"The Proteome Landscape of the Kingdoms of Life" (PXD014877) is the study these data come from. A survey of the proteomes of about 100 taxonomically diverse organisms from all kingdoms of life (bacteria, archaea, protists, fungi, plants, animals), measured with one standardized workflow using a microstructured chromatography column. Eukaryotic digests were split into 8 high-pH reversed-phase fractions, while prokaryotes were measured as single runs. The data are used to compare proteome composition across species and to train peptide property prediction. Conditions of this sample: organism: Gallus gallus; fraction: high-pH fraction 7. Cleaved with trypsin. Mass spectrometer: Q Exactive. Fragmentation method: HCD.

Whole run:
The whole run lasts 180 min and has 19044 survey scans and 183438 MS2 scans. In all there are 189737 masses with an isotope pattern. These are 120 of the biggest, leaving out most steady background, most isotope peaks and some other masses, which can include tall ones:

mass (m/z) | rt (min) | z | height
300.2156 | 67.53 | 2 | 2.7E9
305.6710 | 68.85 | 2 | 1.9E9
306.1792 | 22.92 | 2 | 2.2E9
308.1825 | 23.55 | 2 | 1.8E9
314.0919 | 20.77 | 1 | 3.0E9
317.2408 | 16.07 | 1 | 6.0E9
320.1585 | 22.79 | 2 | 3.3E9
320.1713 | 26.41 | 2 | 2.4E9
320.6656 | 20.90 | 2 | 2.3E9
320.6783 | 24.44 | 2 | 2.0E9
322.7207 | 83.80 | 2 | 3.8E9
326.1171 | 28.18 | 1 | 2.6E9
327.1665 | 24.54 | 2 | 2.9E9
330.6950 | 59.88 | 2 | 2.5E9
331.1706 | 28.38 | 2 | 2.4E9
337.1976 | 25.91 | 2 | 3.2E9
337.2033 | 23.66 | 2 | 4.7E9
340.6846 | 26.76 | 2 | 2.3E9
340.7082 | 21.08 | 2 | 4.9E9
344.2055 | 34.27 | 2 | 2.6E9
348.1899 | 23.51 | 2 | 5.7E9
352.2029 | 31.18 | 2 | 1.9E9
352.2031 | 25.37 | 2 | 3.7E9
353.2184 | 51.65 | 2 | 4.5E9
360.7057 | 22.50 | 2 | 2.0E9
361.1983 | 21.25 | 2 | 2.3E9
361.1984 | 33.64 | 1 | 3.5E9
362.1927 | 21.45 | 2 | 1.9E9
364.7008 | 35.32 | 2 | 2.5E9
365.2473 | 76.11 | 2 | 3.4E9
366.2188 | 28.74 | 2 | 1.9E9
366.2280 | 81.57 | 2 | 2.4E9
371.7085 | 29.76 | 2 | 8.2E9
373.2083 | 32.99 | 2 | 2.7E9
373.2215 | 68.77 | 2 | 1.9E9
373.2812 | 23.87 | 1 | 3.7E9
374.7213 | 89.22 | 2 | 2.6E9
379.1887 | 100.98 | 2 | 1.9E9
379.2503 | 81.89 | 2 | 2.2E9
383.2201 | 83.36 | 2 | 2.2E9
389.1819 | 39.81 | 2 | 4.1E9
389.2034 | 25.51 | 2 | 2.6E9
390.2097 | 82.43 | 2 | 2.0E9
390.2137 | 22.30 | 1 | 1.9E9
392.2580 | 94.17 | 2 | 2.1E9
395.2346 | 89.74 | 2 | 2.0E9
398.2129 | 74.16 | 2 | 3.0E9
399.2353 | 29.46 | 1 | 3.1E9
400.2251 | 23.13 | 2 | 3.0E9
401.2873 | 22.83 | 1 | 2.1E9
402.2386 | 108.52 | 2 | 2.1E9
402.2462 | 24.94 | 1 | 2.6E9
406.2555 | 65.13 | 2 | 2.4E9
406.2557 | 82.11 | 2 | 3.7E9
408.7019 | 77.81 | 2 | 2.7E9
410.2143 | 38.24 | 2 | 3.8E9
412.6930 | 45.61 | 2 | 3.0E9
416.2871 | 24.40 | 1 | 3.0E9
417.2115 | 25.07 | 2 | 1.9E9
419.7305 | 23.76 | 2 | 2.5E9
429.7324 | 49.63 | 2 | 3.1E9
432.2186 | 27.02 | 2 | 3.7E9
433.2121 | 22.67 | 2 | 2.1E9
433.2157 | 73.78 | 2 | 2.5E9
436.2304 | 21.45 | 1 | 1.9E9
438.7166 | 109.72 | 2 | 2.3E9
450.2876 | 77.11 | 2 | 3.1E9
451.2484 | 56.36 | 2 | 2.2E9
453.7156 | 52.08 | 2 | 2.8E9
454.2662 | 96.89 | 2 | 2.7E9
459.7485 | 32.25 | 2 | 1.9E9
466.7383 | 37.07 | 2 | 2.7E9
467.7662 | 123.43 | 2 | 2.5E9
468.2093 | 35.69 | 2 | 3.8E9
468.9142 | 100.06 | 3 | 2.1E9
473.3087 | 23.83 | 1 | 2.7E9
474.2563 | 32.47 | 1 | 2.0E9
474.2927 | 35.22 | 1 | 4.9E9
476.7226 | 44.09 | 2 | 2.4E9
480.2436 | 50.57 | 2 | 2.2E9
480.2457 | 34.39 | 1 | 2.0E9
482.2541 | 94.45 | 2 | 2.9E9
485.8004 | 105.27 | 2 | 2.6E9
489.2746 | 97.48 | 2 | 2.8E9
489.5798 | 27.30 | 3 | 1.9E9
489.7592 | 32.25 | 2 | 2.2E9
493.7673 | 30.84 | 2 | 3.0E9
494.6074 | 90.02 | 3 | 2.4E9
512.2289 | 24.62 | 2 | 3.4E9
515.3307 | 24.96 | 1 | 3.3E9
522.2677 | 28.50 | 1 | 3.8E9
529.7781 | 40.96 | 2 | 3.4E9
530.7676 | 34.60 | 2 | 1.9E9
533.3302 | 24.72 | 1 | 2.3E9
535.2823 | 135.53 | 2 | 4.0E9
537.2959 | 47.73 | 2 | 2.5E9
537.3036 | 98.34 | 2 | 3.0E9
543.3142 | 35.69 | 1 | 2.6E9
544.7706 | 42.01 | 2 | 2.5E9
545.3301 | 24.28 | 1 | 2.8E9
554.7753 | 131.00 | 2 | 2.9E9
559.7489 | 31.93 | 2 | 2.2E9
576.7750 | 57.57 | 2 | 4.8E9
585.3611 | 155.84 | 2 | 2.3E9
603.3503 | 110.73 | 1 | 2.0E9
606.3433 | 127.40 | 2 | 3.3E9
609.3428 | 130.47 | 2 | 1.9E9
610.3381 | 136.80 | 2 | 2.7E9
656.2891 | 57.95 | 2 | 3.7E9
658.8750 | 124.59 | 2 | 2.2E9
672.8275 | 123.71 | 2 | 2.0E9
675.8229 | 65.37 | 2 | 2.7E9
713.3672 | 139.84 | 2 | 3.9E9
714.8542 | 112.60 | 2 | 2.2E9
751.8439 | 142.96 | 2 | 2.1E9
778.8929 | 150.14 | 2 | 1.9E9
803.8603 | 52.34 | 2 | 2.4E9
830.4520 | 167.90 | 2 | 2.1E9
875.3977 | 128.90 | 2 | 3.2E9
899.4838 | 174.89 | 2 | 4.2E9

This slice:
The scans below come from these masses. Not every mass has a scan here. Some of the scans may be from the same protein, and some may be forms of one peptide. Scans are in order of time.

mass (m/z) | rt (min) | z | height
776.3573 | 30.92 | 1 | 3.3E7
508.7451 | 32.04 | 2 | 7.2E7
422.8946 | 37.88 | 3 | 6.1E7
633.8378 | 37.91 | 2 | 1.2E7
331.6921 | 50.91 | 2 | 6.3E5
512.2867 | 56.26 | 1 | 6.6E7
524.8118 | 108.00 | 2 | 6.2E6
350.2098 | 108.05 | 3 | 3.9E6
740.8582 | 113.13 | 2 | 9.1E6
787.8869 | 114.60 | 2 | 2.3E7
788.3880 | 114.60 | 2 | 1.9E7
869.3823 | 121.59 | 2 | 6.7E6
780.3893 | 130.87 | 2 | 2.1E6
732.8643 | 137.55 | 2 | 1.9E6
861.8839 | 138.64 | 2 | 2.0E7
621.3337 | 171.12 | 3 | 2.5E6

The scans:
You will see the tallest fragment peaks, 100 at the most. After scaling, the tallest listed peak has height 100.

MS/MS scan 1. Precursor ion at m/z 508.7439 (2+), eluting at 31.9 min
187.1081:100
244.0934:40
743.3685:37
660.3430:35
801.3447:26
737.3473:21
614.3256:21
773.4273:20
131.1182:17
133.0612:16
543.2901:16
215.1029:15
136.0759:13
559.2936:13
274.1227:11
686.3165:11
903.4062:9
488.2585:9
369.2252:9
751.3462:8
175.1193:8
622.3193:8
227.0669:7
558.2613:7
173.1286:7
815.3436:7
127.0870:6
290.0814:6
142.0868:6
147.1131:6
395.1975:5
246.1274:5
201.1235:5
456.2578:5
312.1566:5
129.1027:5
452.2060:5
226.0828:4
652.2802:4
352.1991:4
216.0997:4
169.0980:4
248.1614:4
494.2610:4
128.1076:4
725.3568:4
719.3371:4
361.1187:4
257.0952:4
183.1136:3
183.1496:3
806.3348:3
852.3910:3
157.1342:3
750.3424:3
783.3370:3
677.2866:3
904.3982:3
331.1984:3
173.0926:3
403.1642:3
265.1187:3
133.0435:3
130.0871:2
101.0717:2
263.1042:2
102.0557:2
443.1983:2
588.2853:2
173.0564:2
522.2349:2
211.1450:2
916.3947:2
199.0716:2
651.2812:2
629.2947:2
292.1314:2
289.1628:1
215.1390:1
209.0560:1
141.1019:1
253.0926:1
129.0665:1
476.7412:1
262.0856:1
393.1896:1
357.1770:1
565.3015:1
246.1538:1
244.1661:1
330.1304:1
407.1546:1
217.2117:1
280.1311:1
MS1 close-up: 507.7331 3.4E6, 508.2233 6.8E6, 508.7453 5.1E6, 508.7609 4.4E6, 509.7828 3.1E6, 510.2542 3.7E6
Best match: LC(cam)EASSPPR (99%)
Source protein: Nei like DNA glycosylase 1 (NEIL1, A0A8V0ZC51)
Annotated peaks:
102.0557,imm(E)
133.0435,imm(C(cam))
175.1193,y1
246.1274,a2
274.1227,b2
352.1991,y3-NH3
361.1187,internal C(cam)EA
369.2252,y3
403.1642,b3
443.1983,y8-H2O++
452.2060,y8++
456.2578,y4
543.2901,y5
614.3256,y6
725.3568,y7-H2O
743.3685,y7
903.4062,y8

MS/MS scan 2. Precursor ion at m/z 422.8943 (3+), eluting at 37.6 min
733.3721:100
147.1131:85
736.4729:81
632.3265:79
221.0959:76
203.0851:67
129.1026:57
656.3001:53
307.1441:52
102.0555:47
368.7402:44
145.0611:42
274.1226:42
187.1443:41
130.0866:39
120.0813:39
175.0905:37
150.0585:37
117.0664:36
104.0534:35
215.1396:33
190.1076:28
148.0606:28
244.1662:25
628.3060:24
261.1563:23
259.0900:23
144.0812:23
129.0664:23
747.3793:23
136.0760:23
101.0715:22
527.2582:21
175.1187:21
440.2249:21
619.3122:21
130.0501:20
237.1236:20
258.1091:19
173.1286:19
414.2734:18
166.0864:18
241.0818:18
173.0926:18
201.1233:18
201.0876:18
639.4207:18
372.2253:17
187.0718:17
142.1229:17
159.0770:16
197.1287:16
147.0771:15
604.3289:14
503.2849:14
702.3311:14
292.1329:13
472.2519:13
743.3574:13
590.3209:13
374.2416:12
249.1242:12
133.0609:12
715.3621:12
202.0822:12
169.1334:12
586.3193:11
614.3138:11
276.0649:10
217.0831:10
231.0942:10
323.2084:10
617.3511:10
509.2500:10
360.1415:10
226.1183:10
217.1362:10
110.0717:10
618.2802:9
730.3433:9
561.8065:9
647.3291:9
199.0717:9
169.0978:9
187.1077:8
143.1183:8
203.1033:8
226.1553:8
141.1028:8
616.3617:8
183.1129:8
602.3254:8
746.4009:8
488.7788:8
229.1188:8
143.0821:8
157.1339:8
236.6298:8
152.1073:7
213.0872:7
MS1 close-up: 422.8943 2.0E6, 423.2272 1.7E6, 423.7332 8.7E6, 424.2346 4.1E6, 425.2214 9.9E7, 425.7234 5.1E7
Best match: SGGAEEPPKPAVK (99%)
Source protein: Nei like DNA glycosylase 1 (NEIL1, A0A8V0ZC51)
Annotated peaks:
102.0555,imm(E)
117.0664,a2
129.1026,y1-H2O
130.0866,y1-NH3
145.0611,b2
147.1131,y1
202.0822,b3
368.7402,y7++
414.2734,y4
488.7788,y9-H2O++
561.8065,y11++
590.3209,y12++
639.4207,y6
736.4729,y7

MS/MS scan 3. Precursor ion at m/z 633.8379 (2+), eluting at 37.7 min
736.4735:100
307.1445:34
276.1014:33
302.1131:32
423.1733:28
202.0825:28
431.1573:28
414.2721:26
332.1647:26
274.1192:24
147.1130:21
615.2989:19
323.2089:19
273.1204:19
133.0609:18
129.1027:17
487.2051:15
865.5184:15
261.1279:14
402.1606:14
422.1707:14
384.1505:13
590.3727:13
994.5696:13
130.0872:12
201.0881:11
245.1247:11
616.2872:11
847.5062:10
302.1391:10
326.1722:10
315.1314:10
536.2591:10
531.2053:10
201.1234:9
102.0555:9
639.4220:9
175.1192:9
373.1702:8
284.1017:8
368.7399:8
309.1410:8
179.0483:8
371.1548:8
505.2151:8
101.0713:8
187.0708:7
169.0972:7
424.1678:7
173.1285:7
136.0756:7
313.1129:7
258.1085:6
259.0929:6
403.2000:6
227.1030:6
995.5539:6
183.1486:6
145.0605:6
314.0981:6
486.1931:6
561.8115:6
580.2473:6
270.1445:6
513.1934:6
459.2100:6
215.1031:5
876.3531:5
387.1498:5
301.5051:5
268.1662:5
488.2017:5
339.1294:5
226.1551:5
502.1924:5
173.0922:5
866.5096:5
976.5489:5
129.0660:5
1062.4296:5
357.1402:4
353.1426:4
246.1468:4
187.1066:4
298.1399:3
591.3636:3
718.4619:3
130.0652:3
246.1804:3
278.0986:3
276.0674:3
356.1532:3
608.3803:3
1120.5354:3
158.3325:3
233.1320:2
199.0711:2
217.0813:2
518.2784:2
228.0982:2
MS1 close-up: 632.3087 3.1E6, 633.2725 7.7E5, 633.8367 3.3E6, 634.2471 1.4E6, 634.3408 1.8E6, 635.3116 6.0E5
The same neutral mass as scan 2, in a different charge state and at about the same time. Recurring here: that scan's b2, b3, y1, y4, y6, y7, y7++ and y11++.
Best match: SGGAEEPPKPAVK (99%)
Source protein: Nei like DNA glycosylase 1 (NEIL1, A0A8V0ZC51)
Annotated peaks:
102.0555,imm(E)
129.1027,y1-H2O
130.0872,y1-NH3
145.0605,b2
147.1130,y1
202.0825,b3
245.1247,a4
246.1804,y2
258.1085,internal GAE
268.1662,internal PAV
273.1204,b4
315.1314,internal GGAE
323.2089,internal PPK
368.7399,y7++
384.1505,b5-H2O
387.1498,internal GAEE
402.1606,b5
414.2721,y4
513.1934,b6-H2O
531.2053,b6
561.8115,y11++
639.4220,y6
736.4735,y7
847.5062,y8-H2O
865.5184,y8
976.5489,y9-H2O
994.5696,y9

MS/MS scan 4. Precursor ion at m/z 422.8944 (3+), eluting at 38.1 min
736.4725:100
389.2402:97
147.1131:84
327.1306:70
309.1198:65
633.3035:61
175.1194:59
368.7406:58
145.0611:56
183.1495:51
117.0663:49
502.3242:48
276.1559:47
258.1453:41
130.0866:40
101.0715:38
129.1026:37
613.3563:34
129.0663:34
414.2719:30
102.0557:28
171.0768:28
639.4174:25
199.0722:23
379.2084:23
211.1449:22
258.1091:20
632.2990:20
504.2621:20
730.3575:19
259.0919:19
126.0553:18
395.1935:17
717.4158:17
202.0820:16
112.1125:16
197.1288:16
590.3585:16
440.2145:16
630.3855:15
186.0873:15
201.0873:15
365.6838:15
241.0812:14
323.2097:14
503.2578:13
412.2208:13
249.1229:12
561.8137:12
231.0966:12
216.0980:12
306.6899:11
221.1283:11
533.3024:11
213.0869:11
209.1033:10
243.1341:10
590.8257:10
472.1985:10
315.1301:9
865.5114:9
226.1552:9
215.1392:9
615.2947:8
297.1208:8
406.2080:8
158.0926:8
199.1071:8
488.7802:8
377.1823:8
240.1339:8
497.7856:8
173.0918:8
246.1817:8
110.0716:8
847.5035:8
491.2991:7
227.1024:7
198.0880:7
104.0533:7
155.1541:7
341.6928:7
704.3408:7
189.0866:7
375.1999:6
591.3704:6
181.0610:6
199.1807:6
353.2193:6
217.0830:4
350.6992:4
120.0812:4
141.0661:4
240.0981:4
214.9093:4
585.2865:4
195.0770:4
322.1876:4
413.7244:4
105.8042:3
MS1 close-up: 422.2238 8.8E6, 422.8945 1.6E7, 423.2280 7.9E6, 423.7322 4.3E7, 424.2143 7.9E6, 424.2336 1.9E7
The same neutral mass as scan 3, at another charge and at about the same time. Shared peaks include scan 3's y1, y2, y4, y6, y7, y7++, y8 and y11++.
Best match: SGGAEEPPKPAVK (99%)
Source protein: Nei like DNA glycosylase 1 (NEIL1, A0A8V0ZC51)
Annotated peaks:
102.0557,imm(E)
117.0663,a2
129.1026,y1-H2O
130.0866,y1-NH3
145.0611,b2
147.1131,y1
186.0873,internal GGA
202.0820,b3
240.0981,internal GAE-H2O
246.1817,y2
258.1091,internal GAE
315.1301,internal GGAE
323.2097,internal PPK
368.7406,y7++
414.2719,y4
488.7802,y9-H2O++
491.2991,internal PPKPA
497.7856,y9++
533.3024,y10++
561.8137,y11++
639.4174,y6
736.4725,y7
847.5035,y8-H2O
865.5114,y8

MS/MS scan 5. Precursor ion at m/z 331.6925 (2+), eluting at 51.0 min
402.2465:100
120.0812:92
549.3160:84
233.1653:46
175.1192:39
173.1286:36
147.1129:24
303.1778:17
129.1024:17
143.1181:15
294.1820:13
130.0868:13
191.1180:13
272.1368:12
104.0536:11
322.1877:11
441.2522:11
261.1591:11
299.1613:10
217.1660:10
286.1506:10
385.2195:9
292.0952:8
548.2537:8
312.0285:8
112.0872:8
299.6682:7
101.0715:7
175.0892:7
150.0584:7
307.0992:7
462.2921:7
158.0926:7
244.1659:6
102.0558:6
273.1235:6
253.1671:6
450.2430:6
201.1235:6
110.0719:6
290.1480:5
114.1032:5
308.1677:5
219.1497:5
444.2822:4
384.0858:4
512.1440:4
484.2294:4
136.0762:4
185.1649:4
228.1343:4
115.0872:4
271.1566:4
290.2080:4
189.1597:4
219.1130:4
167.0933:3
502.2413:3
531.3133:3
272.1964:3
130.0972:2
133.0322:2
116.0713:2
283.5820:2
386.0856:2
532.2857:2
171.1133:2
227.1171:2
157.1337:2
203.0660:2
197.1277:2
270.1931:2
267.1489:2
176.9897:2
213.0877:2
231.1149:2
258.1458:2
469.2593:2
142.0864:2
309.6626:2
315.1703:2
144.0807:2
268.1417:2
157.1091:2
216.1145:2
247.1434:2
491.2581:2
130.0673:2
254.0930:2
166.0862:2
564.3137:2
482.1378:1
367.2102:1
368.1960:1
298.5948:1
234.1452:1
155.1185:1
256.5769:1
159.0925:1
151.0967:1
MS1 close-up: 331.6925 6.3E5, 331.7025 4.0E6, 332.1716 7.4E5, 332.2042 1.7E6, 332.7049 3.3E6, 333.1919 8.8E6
Best match: unidentified

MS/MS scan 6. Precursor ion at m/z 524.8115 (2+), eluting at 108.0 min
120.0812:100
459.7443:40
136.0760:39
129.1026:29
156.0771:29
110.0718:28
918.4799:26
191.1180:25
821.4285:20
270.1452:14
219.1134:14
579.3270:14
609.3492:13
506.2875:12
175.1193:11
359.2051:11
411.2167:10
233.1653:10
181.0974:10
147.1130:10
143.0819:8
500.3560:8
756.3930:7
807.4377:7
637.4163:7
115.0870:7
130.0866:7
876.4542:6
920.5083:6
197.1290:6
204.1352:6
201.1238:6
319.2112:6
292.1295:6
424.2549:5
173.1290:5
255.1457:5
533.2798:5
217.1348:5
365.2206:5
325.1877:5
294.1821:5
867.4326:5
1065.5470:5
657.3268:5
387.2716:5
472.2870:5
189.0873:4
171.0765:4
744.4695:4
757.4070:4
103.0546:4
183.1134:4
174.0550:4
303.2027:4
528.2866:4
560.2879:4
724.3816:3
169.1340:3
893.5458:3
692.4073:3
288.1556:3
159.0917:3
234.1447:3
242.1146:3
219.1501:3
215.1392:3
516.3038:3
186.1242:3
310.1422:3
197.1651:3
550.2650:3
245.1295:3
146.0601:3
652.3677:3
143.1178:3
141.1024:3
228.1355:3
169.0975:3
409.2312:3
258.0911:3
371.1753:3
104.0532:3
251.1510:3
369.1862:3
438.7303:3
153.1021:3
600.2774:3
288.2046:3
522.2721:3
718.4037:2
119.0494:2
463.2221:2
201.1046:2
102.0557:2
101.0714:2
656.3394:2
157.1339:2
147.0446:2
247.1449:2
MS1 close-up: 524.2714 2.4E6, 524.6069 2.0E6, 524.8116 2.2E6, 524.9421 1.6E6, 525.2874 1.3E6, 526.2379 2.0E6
Best match: KLDLPLNVH (90%)
Source protein: TatD DNase domain containing 3 (A0A8V0Z962)
Annotated peaks:
110.0718,imm(H)
156.0771,y1
255.1457,y2
369.1862,y3
516.3038,precursor-NH3++
579.3270,y5
692.4073,y6
807.4377,y7
893.5458,b8

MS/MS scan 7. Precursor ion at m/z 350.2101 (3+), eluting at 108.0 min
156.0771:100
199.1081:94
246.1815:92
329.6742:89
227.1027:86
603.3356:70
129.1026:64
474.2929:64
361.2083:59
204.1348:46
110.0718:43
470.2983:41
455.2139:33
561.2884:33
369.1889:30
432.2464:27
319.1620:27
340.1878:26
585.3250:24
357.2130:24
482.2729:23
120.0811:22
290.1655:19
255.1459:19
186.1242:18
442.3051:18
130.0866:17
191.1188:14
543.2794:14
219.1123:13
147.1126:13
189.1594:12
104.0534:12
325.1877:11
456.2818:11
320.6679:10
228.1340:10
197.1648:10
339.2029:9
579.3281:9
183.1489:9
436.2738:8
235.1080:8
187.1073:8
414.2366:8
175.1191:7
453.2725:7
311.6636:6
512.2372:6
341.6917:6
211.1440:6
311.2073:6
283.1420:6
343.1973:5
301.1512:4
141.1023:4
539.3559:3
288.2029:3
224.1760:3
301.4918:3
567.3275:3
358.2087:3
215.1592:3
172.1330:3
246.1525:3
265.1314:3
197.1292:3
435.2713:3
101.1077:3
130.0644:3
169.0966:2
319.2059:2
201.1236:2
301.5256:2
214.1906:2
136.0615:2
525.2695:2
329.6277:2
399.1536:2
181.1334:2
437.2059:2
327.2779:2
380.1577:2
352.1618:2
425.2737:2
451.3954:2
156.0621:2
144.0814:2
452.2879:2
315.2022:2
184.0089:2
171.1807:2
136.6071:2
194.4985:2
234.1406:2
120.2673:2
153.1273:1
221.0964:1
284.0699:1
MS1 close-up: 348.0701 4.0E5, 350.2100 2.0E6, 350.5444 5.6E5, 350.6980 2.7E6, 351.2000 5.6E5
Same neutral mass as scan 6, at another charge and at about the same time. Recurring here: that scan's y1, y2, y3 and y5.
Best match: KLDLPLNVH (99%)
Source protein: TatD DNase domain containing 3 (A0A8V0Z962)
Annotated peaks:
101.1077,a1
110.0718,imm(H)
156.0771,y1
214.1906,a2
224.1760,b2-H2O
255.1459,y2
290.1655,y5++
325.1877,internal PLN
339.2029,b3-H2O
340.1878,b3-NH3
352.1618,y3-NH3
357.2130,b3
369.1889,y3
442.3051,a4
452.2879,b4-H2O
453.2725,b4-NH3
470.2983,b4
482.2729,y4
579.3281,y5

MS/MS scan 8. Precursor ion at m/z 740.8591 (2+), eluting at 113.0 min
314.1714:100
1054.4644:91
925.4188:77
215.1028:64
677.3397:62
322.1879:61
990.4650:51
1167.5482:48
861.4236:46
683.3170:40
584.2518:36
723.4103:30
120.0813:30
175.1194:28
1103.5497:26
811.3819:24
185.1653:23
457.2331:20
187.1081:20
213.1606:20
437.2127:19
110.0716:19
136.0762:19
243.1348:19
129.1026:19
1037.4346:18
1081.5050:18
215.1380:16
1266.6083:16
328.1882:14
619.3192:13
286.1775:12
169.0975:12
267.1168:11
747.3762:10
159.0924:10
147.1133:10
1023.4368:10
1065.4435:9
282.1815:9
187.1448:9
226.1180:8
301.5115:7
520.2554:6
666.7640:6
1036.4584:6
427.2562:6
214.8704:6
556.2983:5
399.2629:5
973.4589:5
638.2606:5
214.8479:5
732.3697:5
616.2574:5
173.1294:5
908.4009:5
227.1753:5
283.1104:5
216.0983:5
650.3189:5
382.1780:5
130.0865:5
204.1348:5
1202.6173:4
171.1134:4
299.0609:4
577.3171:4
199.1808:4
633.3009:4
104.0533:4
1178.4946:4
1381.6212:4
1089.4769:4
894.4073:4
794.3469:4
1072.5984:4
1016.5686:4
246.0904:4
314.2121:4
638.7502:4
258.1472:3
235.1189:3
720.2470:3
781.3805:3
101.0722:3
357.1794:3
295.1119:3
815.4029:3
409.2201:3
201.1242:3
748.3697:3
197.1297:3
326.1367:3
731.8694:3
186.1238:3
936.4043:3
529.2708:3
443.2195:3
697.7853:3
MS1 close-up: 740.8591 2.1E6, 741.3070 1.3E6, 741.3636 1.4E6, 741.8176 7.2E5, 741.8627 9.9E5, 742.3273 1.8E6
Best match: VDVLENQVM(ox)DFR (99%)
Source protein: glutathione transferase (LOC107050492, A0A8V1AI83)
Annotated peaks:
101.0722,imm(Q)
104.0533,imm(M)
120.0813,imm(F)
175.1194,y1
185.1653,internal VL-CO
187.1081,a2
213.1606,internal VL
215.1028,b2
215.1380,internal LE-CO
243.1348,internal LE
286.1775,a3
314.1714,b3
322.1879,y2
328.1882,internal DVL
357.1794,internal LEN
399.2629,a4
427.2562,b4
437.2127,y3
457.2331,internal DVLE
520.2554,y4-CH4SO
556.2983,b5
584.2518,y4
619.3192,y5-CH4SO
683.3170,y5
747.3762,y6-CH4SO
781.3805,b7-NH3
794.3469,y6-NH3
811.3819,y6
861.4236,y7-CH4SO
908.4009,y7-NH3
925.4188,y7
990.4650,y8-CH4SO
1036.4584,y8-H2O
1037.4346,y8-NH3
1054.4644,y8
1103.5497,y9-CH4SO
1167.5482,y9
1202.6173,y10-CH4SO
1266.6083,y10

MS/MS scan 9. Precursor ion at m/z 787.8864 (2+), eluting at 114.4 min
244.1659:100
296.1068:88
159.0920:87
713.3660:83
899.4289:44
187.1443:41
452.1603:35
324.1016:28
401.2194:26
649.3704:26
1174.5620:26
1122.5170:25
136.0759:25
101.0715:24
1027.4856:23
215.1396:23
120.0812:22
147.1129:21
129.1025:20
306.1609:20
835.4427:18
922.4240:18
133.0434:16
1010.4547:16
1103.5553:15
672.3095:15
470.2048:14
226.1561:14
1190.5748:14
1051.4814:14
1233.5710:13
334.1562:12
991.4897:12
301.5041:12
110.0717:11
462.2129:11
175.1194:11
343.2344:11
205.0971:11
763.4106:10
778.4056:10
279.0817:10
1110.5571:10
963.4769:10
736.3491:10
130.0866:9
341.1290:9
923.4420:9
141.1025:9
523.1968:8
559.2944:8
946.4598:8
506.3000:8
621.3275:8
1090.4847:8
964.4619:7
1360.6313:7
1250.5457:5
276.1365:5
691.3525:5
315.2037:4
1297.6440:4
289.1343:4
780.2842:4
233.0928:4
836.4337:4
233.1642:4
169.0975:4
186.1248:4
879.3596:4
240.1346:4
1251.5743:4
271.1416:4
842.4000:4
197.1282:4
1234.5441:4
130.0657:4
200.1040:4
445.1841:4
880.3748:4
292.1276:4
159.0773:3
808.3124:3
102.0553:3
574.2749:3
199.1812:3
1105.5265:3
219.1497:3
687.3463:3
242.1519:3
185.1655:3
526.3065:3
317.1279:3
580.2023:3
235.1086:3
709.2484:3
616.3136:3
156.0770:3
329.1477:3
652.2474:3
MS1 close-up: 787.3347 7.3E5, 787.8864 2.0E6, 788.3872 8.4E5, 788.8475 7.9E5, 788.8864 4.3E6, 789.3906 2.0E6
Best match: TIWFQGEPGPM(ox)APK (99%)
Source protein: Nei like DNA glycosylase 1 (NEIL1, A0A8V0ZC51)
Annotated peaks:
101.0715,imm(Q)
102.0553,imm(E)
120.0812,imm(F)
129.1025,y1-H2O
130.0866,y1-NH3
141.1025,internal AP-CO
147.1129,y1
159.0920,imm(W)
169.0975,internal AP
187.1443,a2
197.1282,b2-H2O
215.1396,b2
226.1561,y2-H2O
244.1659,y2
276.1365,internal FQ
306.1609,internal WF-CO
315.2037,y3
334.1562,internal WF
401.2194,b3
462.2129,internal WFQ
470.2048,internal PGPM(ox)A
559.2944,y5
616.3136,y6
649.3704,y7-CH4SO
672.3095,y12-NH3++
713.3660,y7
778.4056,y8-CH4SO
842.4000,y8
899.4289,y9
1010.4547,y10-NH3
1027.4856,y10
1110.5571,y11-CH4SO
1174.5620,y11
1360.6313,y12

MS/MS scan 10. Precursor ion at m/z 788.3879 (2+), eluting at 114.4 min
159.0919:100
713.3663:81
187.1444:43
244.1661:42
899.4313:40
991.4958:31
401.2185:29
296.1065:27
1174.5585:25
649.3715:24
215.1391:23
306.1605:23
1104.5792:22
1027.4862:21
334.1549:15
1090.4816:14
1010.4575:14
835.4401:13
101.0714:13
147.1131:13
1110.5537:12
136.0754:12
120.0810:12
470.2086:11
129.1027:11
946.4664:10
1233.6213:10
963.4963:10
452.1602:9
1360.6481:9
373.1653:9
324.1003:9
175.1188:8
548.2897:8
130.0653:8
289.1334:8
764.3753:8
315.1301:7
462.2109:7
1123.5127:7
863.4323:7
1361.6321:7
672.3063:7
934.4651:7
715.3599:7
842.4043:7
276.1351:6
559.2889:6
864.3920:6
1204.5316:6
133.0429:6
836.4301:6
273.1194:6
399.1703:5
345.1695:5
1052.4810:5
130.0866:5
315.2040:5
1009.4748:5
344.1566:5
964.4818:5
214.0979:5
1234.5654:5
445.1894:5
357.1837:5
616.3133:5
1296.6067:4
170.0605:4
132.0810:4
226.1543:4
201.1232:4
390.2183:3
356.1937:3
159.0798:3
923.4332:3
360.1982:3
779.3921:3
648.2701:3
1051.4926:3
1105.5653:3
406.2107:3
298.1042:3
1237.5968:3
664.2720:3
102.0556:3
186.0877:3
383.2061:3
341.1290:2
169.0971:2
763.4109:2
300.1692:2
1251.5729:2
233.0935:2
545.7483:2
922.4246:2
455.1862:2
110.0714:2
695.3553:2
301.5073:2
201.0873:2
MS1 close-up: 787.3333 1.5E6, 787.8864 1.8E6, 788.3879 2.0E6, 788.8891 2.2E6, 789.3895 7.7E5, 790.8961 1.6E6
Best match: TIWFQGEPGPM(ox)APK picked at isotope +1 (99%)
Source protein: Nei like DNA glycosylase 1 (NEIL1, A0A8V0ZC51)
Annotated peaks:
101.0714,imm(Q)
102.0556,imm(E)
120.0810,imm(F)
129.1027,y1-H2O
130.0866,y1-NH3
147.1131,y1
159.0919,imm(W)
169.0971,internal AP
186.0877,internal QG
187.1444,a2
215.1391,b2
226.1543,y2-H2O
244.1661,y2
276.1351,internal FQ
300.1692,internal IW
306.1605,internal WF-CO
315.1301,internal QGE
315.2040,y3
334.1549,internal WF
357.1837,y7++
383.2061,b3-H2O
399.1703,internal PGPM(ox)
401.2185,b3
462.2109,internal WFQ
470.2086,internal PGPM(ox)A
548.2897,b4
559.2889,y5
616.3133,y6
649.3715,y7-CH4SO
672.3063,y12-NH3++
713.3663,y7
715.3599,b6-H2O
842.4043,y8
899.4313,y9
963.4963,y10-CH4SO
1009.4748,y10-H2O
1010.4575,y10-NH3
1027.4862,y10
1110.5537,y11-CH4SO
1174.5585,y11
1360.6481,y12

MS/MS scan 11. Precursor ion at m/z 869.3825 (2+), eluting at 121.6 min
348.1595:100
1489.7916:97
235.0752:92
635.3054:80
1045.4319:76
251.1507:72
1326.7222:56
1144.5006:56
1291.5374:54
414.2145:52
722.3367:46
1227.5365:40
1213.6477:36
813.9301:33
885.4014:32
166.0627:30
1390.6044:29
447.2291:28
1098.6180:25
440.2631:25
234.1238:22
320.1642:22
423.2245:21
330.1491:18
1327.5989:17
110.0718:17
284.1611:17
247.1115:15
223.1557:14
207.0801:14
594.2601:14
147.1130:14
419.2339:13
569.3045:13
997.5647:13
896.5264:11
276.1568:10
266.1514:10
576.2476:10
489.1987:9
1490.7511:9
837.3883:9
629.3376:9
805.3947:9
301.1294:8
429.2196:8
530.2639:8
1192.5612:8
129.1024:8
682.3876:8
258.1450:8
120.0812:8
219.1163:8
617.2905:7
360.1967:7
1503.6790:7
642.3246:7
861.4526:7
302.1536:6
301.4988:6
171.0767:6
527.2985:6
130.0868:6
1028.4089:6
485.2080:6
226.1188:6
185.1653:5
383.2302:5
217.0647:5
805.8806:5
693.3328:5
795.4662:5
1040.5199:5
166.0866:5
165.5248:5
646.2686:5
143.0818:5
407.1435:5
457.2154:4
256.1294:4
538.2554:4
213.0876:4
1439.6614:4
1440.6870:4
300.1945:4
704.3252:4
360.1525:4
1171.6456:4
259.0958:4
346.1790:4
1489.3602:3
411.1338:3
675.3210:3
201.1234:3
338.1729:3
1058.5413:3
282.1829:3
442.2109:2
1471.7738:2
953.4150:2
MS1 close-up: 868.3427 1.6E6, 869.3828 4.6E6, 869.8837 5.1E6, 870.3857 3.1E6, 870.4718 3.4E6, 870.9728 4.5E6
Best match: M(ox)SLVM(ox)VC(cam)YSPDFEK (99%)
Source protein: glutathione transferase (LOC107050492, A0A8V1AI83)
Annotated peaks:
120.0812,imm(F)
129.1024,y1-H2O
130.0868,y1-NH3
147.1130,y1
171.0767,b2-CH4SO
201.1234,internal SL
207.0801,a2
213.0876,internal PD
217.0647,b2-H2O
219.1163,internal VM(ox)-CO
235.0752,b2
247.1115,internal VM(ox)
258.1450,y2-H2O
276.1568,y2
282.1829,internal SLV-H2O
284.1611,b3-CH4SO
300.1945,internal SLV
320.1642,a3
330.1491,b3-H2O
346.1790,internal VM(ox)V
348.1595,b3
360.1967,internal LVM(ox)
383.2302,b4-CH4SO
407.1435,internal M(ox)VC(cam)
411.1338,internal C(cam)YS
419.2339,a4
423.2245,y3
429.2196,b4-H2O
447.2291,b4
489.1987,internal PDFE
530.2639,b5-CH4SO
538.2554,y4
576.2476,b5-H2O
594.2601,b5
617.2905,y5-H2O
629.3376,b6-CH4SO
635.3054,y5
646.2686,y10++
675.3210,b6-H2O
693.3328,b6
704.3252,y6-H2O
722.3367,y6
837.3883,precursor-CH4SO++
885.4014,y7
1028.4089,y8-NH3
1045.4319,y8
1144.5006,y9
1227.5365,y10-CH4SO
1291.5374,y10
1390.6044,y11
1503.6790,y12

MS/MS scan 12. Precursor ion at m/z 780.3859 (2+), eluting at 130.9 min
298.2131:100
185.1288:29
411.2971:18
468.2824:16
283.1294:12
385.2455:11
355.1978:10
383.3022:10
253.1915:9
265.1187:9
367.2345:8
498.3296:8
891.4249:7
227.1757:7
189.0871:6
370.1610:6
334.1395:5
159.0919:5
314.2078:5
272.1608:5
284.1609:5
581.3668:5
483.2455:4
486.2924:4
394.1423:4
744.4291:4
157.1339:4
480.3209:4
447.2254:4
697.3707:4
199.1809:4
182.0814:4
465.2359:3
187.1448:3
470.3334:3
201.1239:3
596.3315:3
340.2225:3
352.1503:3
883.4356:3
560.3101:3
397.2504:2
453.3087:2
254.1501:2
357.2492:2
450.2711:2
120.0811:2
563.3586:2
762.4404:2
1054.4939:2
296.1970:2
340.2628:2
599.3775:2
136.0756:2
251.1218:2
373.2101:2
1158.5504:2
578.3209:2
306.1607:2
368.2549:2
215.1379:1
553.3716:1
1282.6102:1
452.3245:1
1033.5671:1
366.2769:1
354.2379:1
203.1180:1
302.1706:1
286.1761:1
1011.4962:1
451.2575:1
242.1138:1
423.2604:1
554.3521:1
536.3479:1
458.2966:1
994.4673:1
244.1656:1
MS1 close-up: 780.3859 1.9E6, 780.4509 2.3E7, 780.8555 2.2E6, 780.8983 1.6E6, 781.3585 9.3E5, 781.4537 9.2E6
Best match: TIWFQGEPGPMAPK picked at isotope +1 (50%) or another sequence or form (50%)
Source protein: Nei like DNA glycosylase 1 (NEIL1, A0A8V0ZC51), if the peptide is right
Annotated peaks:
120.0811,imm(F)
159.0919,imm(W)
187.1448,a2
215.1379,b2
244.1656,y2
697.3707,y7
883.4356,y9
994.4673,y10-NH3
1011.4962,y10
1158.5504,y11

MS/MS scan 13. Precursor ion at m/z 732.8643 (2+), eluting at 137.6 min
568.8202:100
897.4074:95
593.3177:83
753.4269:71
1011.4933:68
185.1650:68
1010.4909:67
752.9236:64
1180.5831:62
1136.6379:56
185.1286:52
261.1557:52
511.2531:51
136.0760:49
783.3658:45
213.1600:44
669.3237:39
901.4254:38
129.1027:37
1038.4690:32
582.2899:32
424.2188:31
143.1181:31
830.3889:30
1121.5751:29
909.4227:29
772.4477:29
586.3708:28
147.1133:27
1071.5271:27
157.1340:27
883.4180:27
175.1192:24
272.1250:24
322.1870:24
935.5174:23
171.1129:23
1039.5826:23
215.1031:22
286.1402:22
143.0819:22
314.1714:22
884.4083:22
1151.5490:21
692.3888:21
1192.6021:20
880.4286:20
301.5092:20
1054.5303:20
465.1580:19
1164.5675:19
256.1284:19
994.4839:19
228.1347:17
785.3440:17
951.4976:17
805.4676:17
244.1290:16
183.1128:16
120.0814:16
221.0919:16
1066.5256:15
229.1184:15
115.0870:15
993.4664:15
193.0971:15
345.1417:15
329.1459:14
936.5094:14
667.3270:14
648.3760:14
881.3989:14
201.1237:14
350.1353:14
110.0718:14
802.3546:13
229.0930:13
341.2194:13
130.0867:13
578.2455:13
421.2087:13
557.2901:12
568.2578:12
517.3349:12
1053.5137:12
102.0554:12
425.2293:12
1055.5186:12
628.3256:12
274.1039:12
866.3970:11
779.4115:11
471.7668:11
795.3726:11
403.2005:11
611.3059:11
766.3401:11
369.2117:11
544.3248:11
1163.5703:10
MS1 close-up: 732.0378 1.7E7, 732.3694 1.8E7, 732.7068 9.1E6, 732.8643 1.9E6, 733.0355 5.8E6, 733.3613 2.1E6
Relative to scan 8, the neutral mass is about 15.99 Da lighter. Recurring here: that scan's b2, b3, y1 and y2. Moved by the same mass: scan 8's y4 to 568.2578, y5 to 667.3270, y7 to 909.4227, y8 to 1038.4690, y9 to 1151.5490.
Best match: VDVLENQVMDFR (90%)
Source protein: glutathione transferase (LOC107050492, A0A8V1AI83)
Annotated peaks:
102.0554,imm(E)
120.0814,imm(F)
175.1192,y1
215.1031,b2
314.1714,b3
322.1870,y2
568.2578,y4
667.3270,y5
795.3726,y6
880.4286,b8-NH3
909.4227,y7
1010.4909,b9-H2O
1011.4933,b9-NH3
1038.4690,y8
1151.5490,y9
Probable second peptide in the scan: LDGYELPGTLPPHLVPPSHR, charge 3, m/z 732.39; its peaks: b2 229.1184, b3 286.1402, b5 578.2455, y5 593.3177, y6 692.3888, y7 805.4676, y9 1039.5826, y10 1136.6379

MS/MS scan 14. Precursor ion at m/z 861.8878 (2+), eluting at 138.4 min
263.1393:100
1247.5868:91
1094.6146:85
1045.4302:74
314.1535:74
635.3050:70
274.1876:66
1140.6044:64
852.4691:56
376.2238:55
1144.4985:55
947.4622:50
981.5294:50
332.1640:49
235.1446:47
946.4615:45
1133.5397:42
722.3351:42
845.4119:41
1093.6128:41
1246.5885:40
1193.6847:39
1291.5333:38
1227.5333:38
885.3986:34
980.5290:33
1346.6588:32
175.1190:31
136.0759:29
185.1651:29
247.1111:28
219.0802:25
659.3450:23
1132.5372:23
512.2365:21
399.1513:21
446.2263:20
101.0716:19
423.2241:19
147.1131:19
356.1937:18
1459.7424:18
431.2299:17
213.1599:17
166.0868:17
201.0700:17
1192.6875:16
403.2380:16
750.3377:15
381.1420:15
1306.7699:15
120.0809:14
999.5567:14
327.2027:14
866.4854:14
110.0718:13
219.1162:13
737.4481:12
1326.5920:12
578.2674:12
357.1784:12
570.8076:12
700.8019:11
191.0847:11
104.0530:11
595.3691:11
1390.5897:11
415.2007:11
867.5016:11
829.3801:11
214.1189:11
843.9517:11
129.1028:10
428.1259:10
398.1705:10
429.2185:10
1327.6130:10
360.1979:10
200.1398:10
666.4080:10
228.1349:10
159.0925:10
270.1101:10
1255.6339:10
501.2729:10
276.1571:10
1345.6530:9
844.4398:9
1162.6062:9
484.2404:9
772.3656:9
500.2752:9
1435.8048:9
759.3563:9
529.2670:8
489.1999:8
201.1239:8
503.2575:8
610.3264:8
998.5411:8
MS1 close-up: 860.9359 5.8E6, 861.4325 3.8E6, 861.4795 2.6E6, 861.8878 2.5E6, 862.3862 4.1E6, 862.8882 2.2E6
Best match: MSLVM(ox)VC(cam)YSPDFEK picked at isotope +1 (99%)
Source protein: glutathione transferase (LOC107050492, A0A8V1AI83)
Annotated peaks:
104.0530,imm(M)
120.0809,imm(F)
129.1028,y1-H2O
136.0759,imm(Y)
147.1131,y1
191.0847,a2
201.0700,b2-H2O
219.0802,b2
276.1571,y2
314.1535,b3-H2O
332.1640,b3
360.1979,internal LVM(ox)
403.2380,a4
423.2241,y3
431.2299,b4
489.1999,internal PDFE
578.2674,b5
635.3050,y5
722.3351,y6
829.3801,precursor-CH4SO++
885.3986,y7
1045.4302,y8
1144.4985,y9
1227.5333,y10-CH4SO
1291.5333,y10

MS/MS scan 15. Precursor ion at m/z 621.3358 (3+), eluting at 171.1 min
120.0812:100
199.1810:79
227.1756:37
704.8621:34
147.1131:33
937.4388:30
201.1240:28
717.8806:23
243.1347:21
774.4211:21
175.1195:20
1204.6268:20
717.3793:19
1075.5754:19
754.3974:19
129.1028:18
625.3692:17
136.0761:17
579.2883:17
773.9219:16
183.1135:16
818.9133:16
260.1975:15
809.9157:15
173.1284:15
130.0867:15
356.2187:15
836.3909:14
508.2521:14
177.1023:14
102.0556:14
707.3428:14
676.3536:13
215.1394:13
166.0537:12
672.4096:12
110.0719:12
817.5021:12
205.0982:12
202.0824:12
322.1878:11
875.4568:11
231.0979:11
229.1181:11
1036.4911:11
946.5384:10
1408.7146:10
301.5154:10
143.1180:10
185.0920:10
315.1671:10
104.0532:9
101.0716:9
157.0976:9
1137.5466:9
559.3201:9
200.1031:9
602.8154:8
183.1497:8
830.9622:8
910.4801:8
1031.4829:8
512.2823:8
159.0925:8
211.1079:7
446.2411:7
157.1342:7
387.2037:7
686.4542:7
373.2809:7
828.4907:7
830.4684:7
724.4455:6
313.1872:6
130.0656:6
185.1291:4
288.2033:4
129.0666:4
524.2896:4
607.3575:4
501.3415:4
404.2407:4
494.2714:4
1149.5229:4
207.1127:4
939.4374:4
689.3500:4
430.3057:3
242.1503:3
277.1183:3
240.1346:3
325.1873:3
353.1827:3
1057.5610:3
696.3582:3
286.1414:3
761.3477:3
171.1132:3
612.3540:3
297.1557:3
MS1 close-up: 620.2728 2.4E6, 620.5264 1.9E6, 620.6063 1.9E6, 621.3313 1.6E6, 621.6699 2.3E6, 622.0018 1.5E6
Best match: QAAVAALVTVTEQAGEFR picked at isotope +1 (99%)
Source protein: TatD DNase domain containing 3 (A0A8V0Z962)
Annotated peaks:
101.0716,a1
102.0556,imm(E)
120.0812,imm(F)
175.1195,y1
200.1031,b2
242.1503,internal AAV
313.1872,internal AAVA
322.1878,y2
353.1827,b4-NH3
494.2714,b6-H2O
508.2521,y4
512.2823,b6
579.2883,y5
607.3575,b7-H2O
625.3692,b7
707.3428,y6
836.3909,y7
937.4388,y8
1137.5466,y10

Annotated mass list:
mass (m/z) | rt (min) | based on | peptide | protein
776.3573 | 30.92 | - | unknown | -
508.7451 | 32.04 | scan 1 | LC(cam)EASSPPR | NEIL1
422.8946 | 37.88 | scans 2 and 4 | SGGAEEPPKPAVK | NEIL1
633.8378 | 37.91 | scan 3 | SGGAEEPPKPAVK | NEIL1
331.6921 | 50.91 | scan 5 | unknown | -
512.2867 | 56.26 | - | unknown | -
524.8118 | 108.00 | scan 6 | KLDLPLNVH | TatD DNase domain containing 3 (A0A8V0Z962)
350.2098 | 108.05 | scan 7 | KLDLPLNVH | TatD DNase domain containing 3 (A0A8V0Z962)
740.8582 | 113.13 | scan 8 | VDVLENQVM(ox)DFR | glutathione transferase (A0A8V1AI83)
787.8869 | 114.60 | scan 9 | TIWFQGEPGPM(ox)APK | NEIL1
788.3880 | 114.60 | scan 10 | TIWFQGEPGPM(ox)APK picked at isotope +1 | NEIL1
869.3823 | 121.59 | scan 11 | M(ox)SLVM(ox)VC(cam)YSPDFEK | glutathione transferase (A0A8V1AI83)
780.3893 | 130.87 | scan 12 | TIWFQGEPGPMAPK picked at isotope +1 (uncertain) | NEIL1, if the peptide is right
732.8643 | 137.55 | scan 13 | VDVLENQVMDFR | glutathione transferase (A0A8V1AI83)
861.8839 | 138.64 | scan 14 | MSLVM(ox)VC(cam)YSPDFEK picked at isotope +1 | glutathione transferase (A0A8V1AI83)
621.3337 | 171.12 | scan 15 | QAAVAALVTVTEQAGEFR picked at isotope +1 | TatD DNase domain containing 3 (A0A8V0Z962)

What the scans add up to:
- Scans 1, 2, 3, 4, 9 and 10: 3 peptides of Nei like DNA glycosylase 1 (NEIL1, A0A8V0ZC51). These scans cover residues 113-121, 302-315 and 346-358 of its 412 residues. Scan 12 may belong here too.
- Scans 6, 7 and 15: 2 peptides of TatD DNase domain containing 3 (A0A8V0Z962). These scans cover residues 30-47 and 136-144 of its 276 residues.
- Scans 8, 11, 13 and 14: 2 peptides of glutathione transferase (LOC107050492, A0A8V1AI83). These scans cover residues 154-179 of its 277 residues.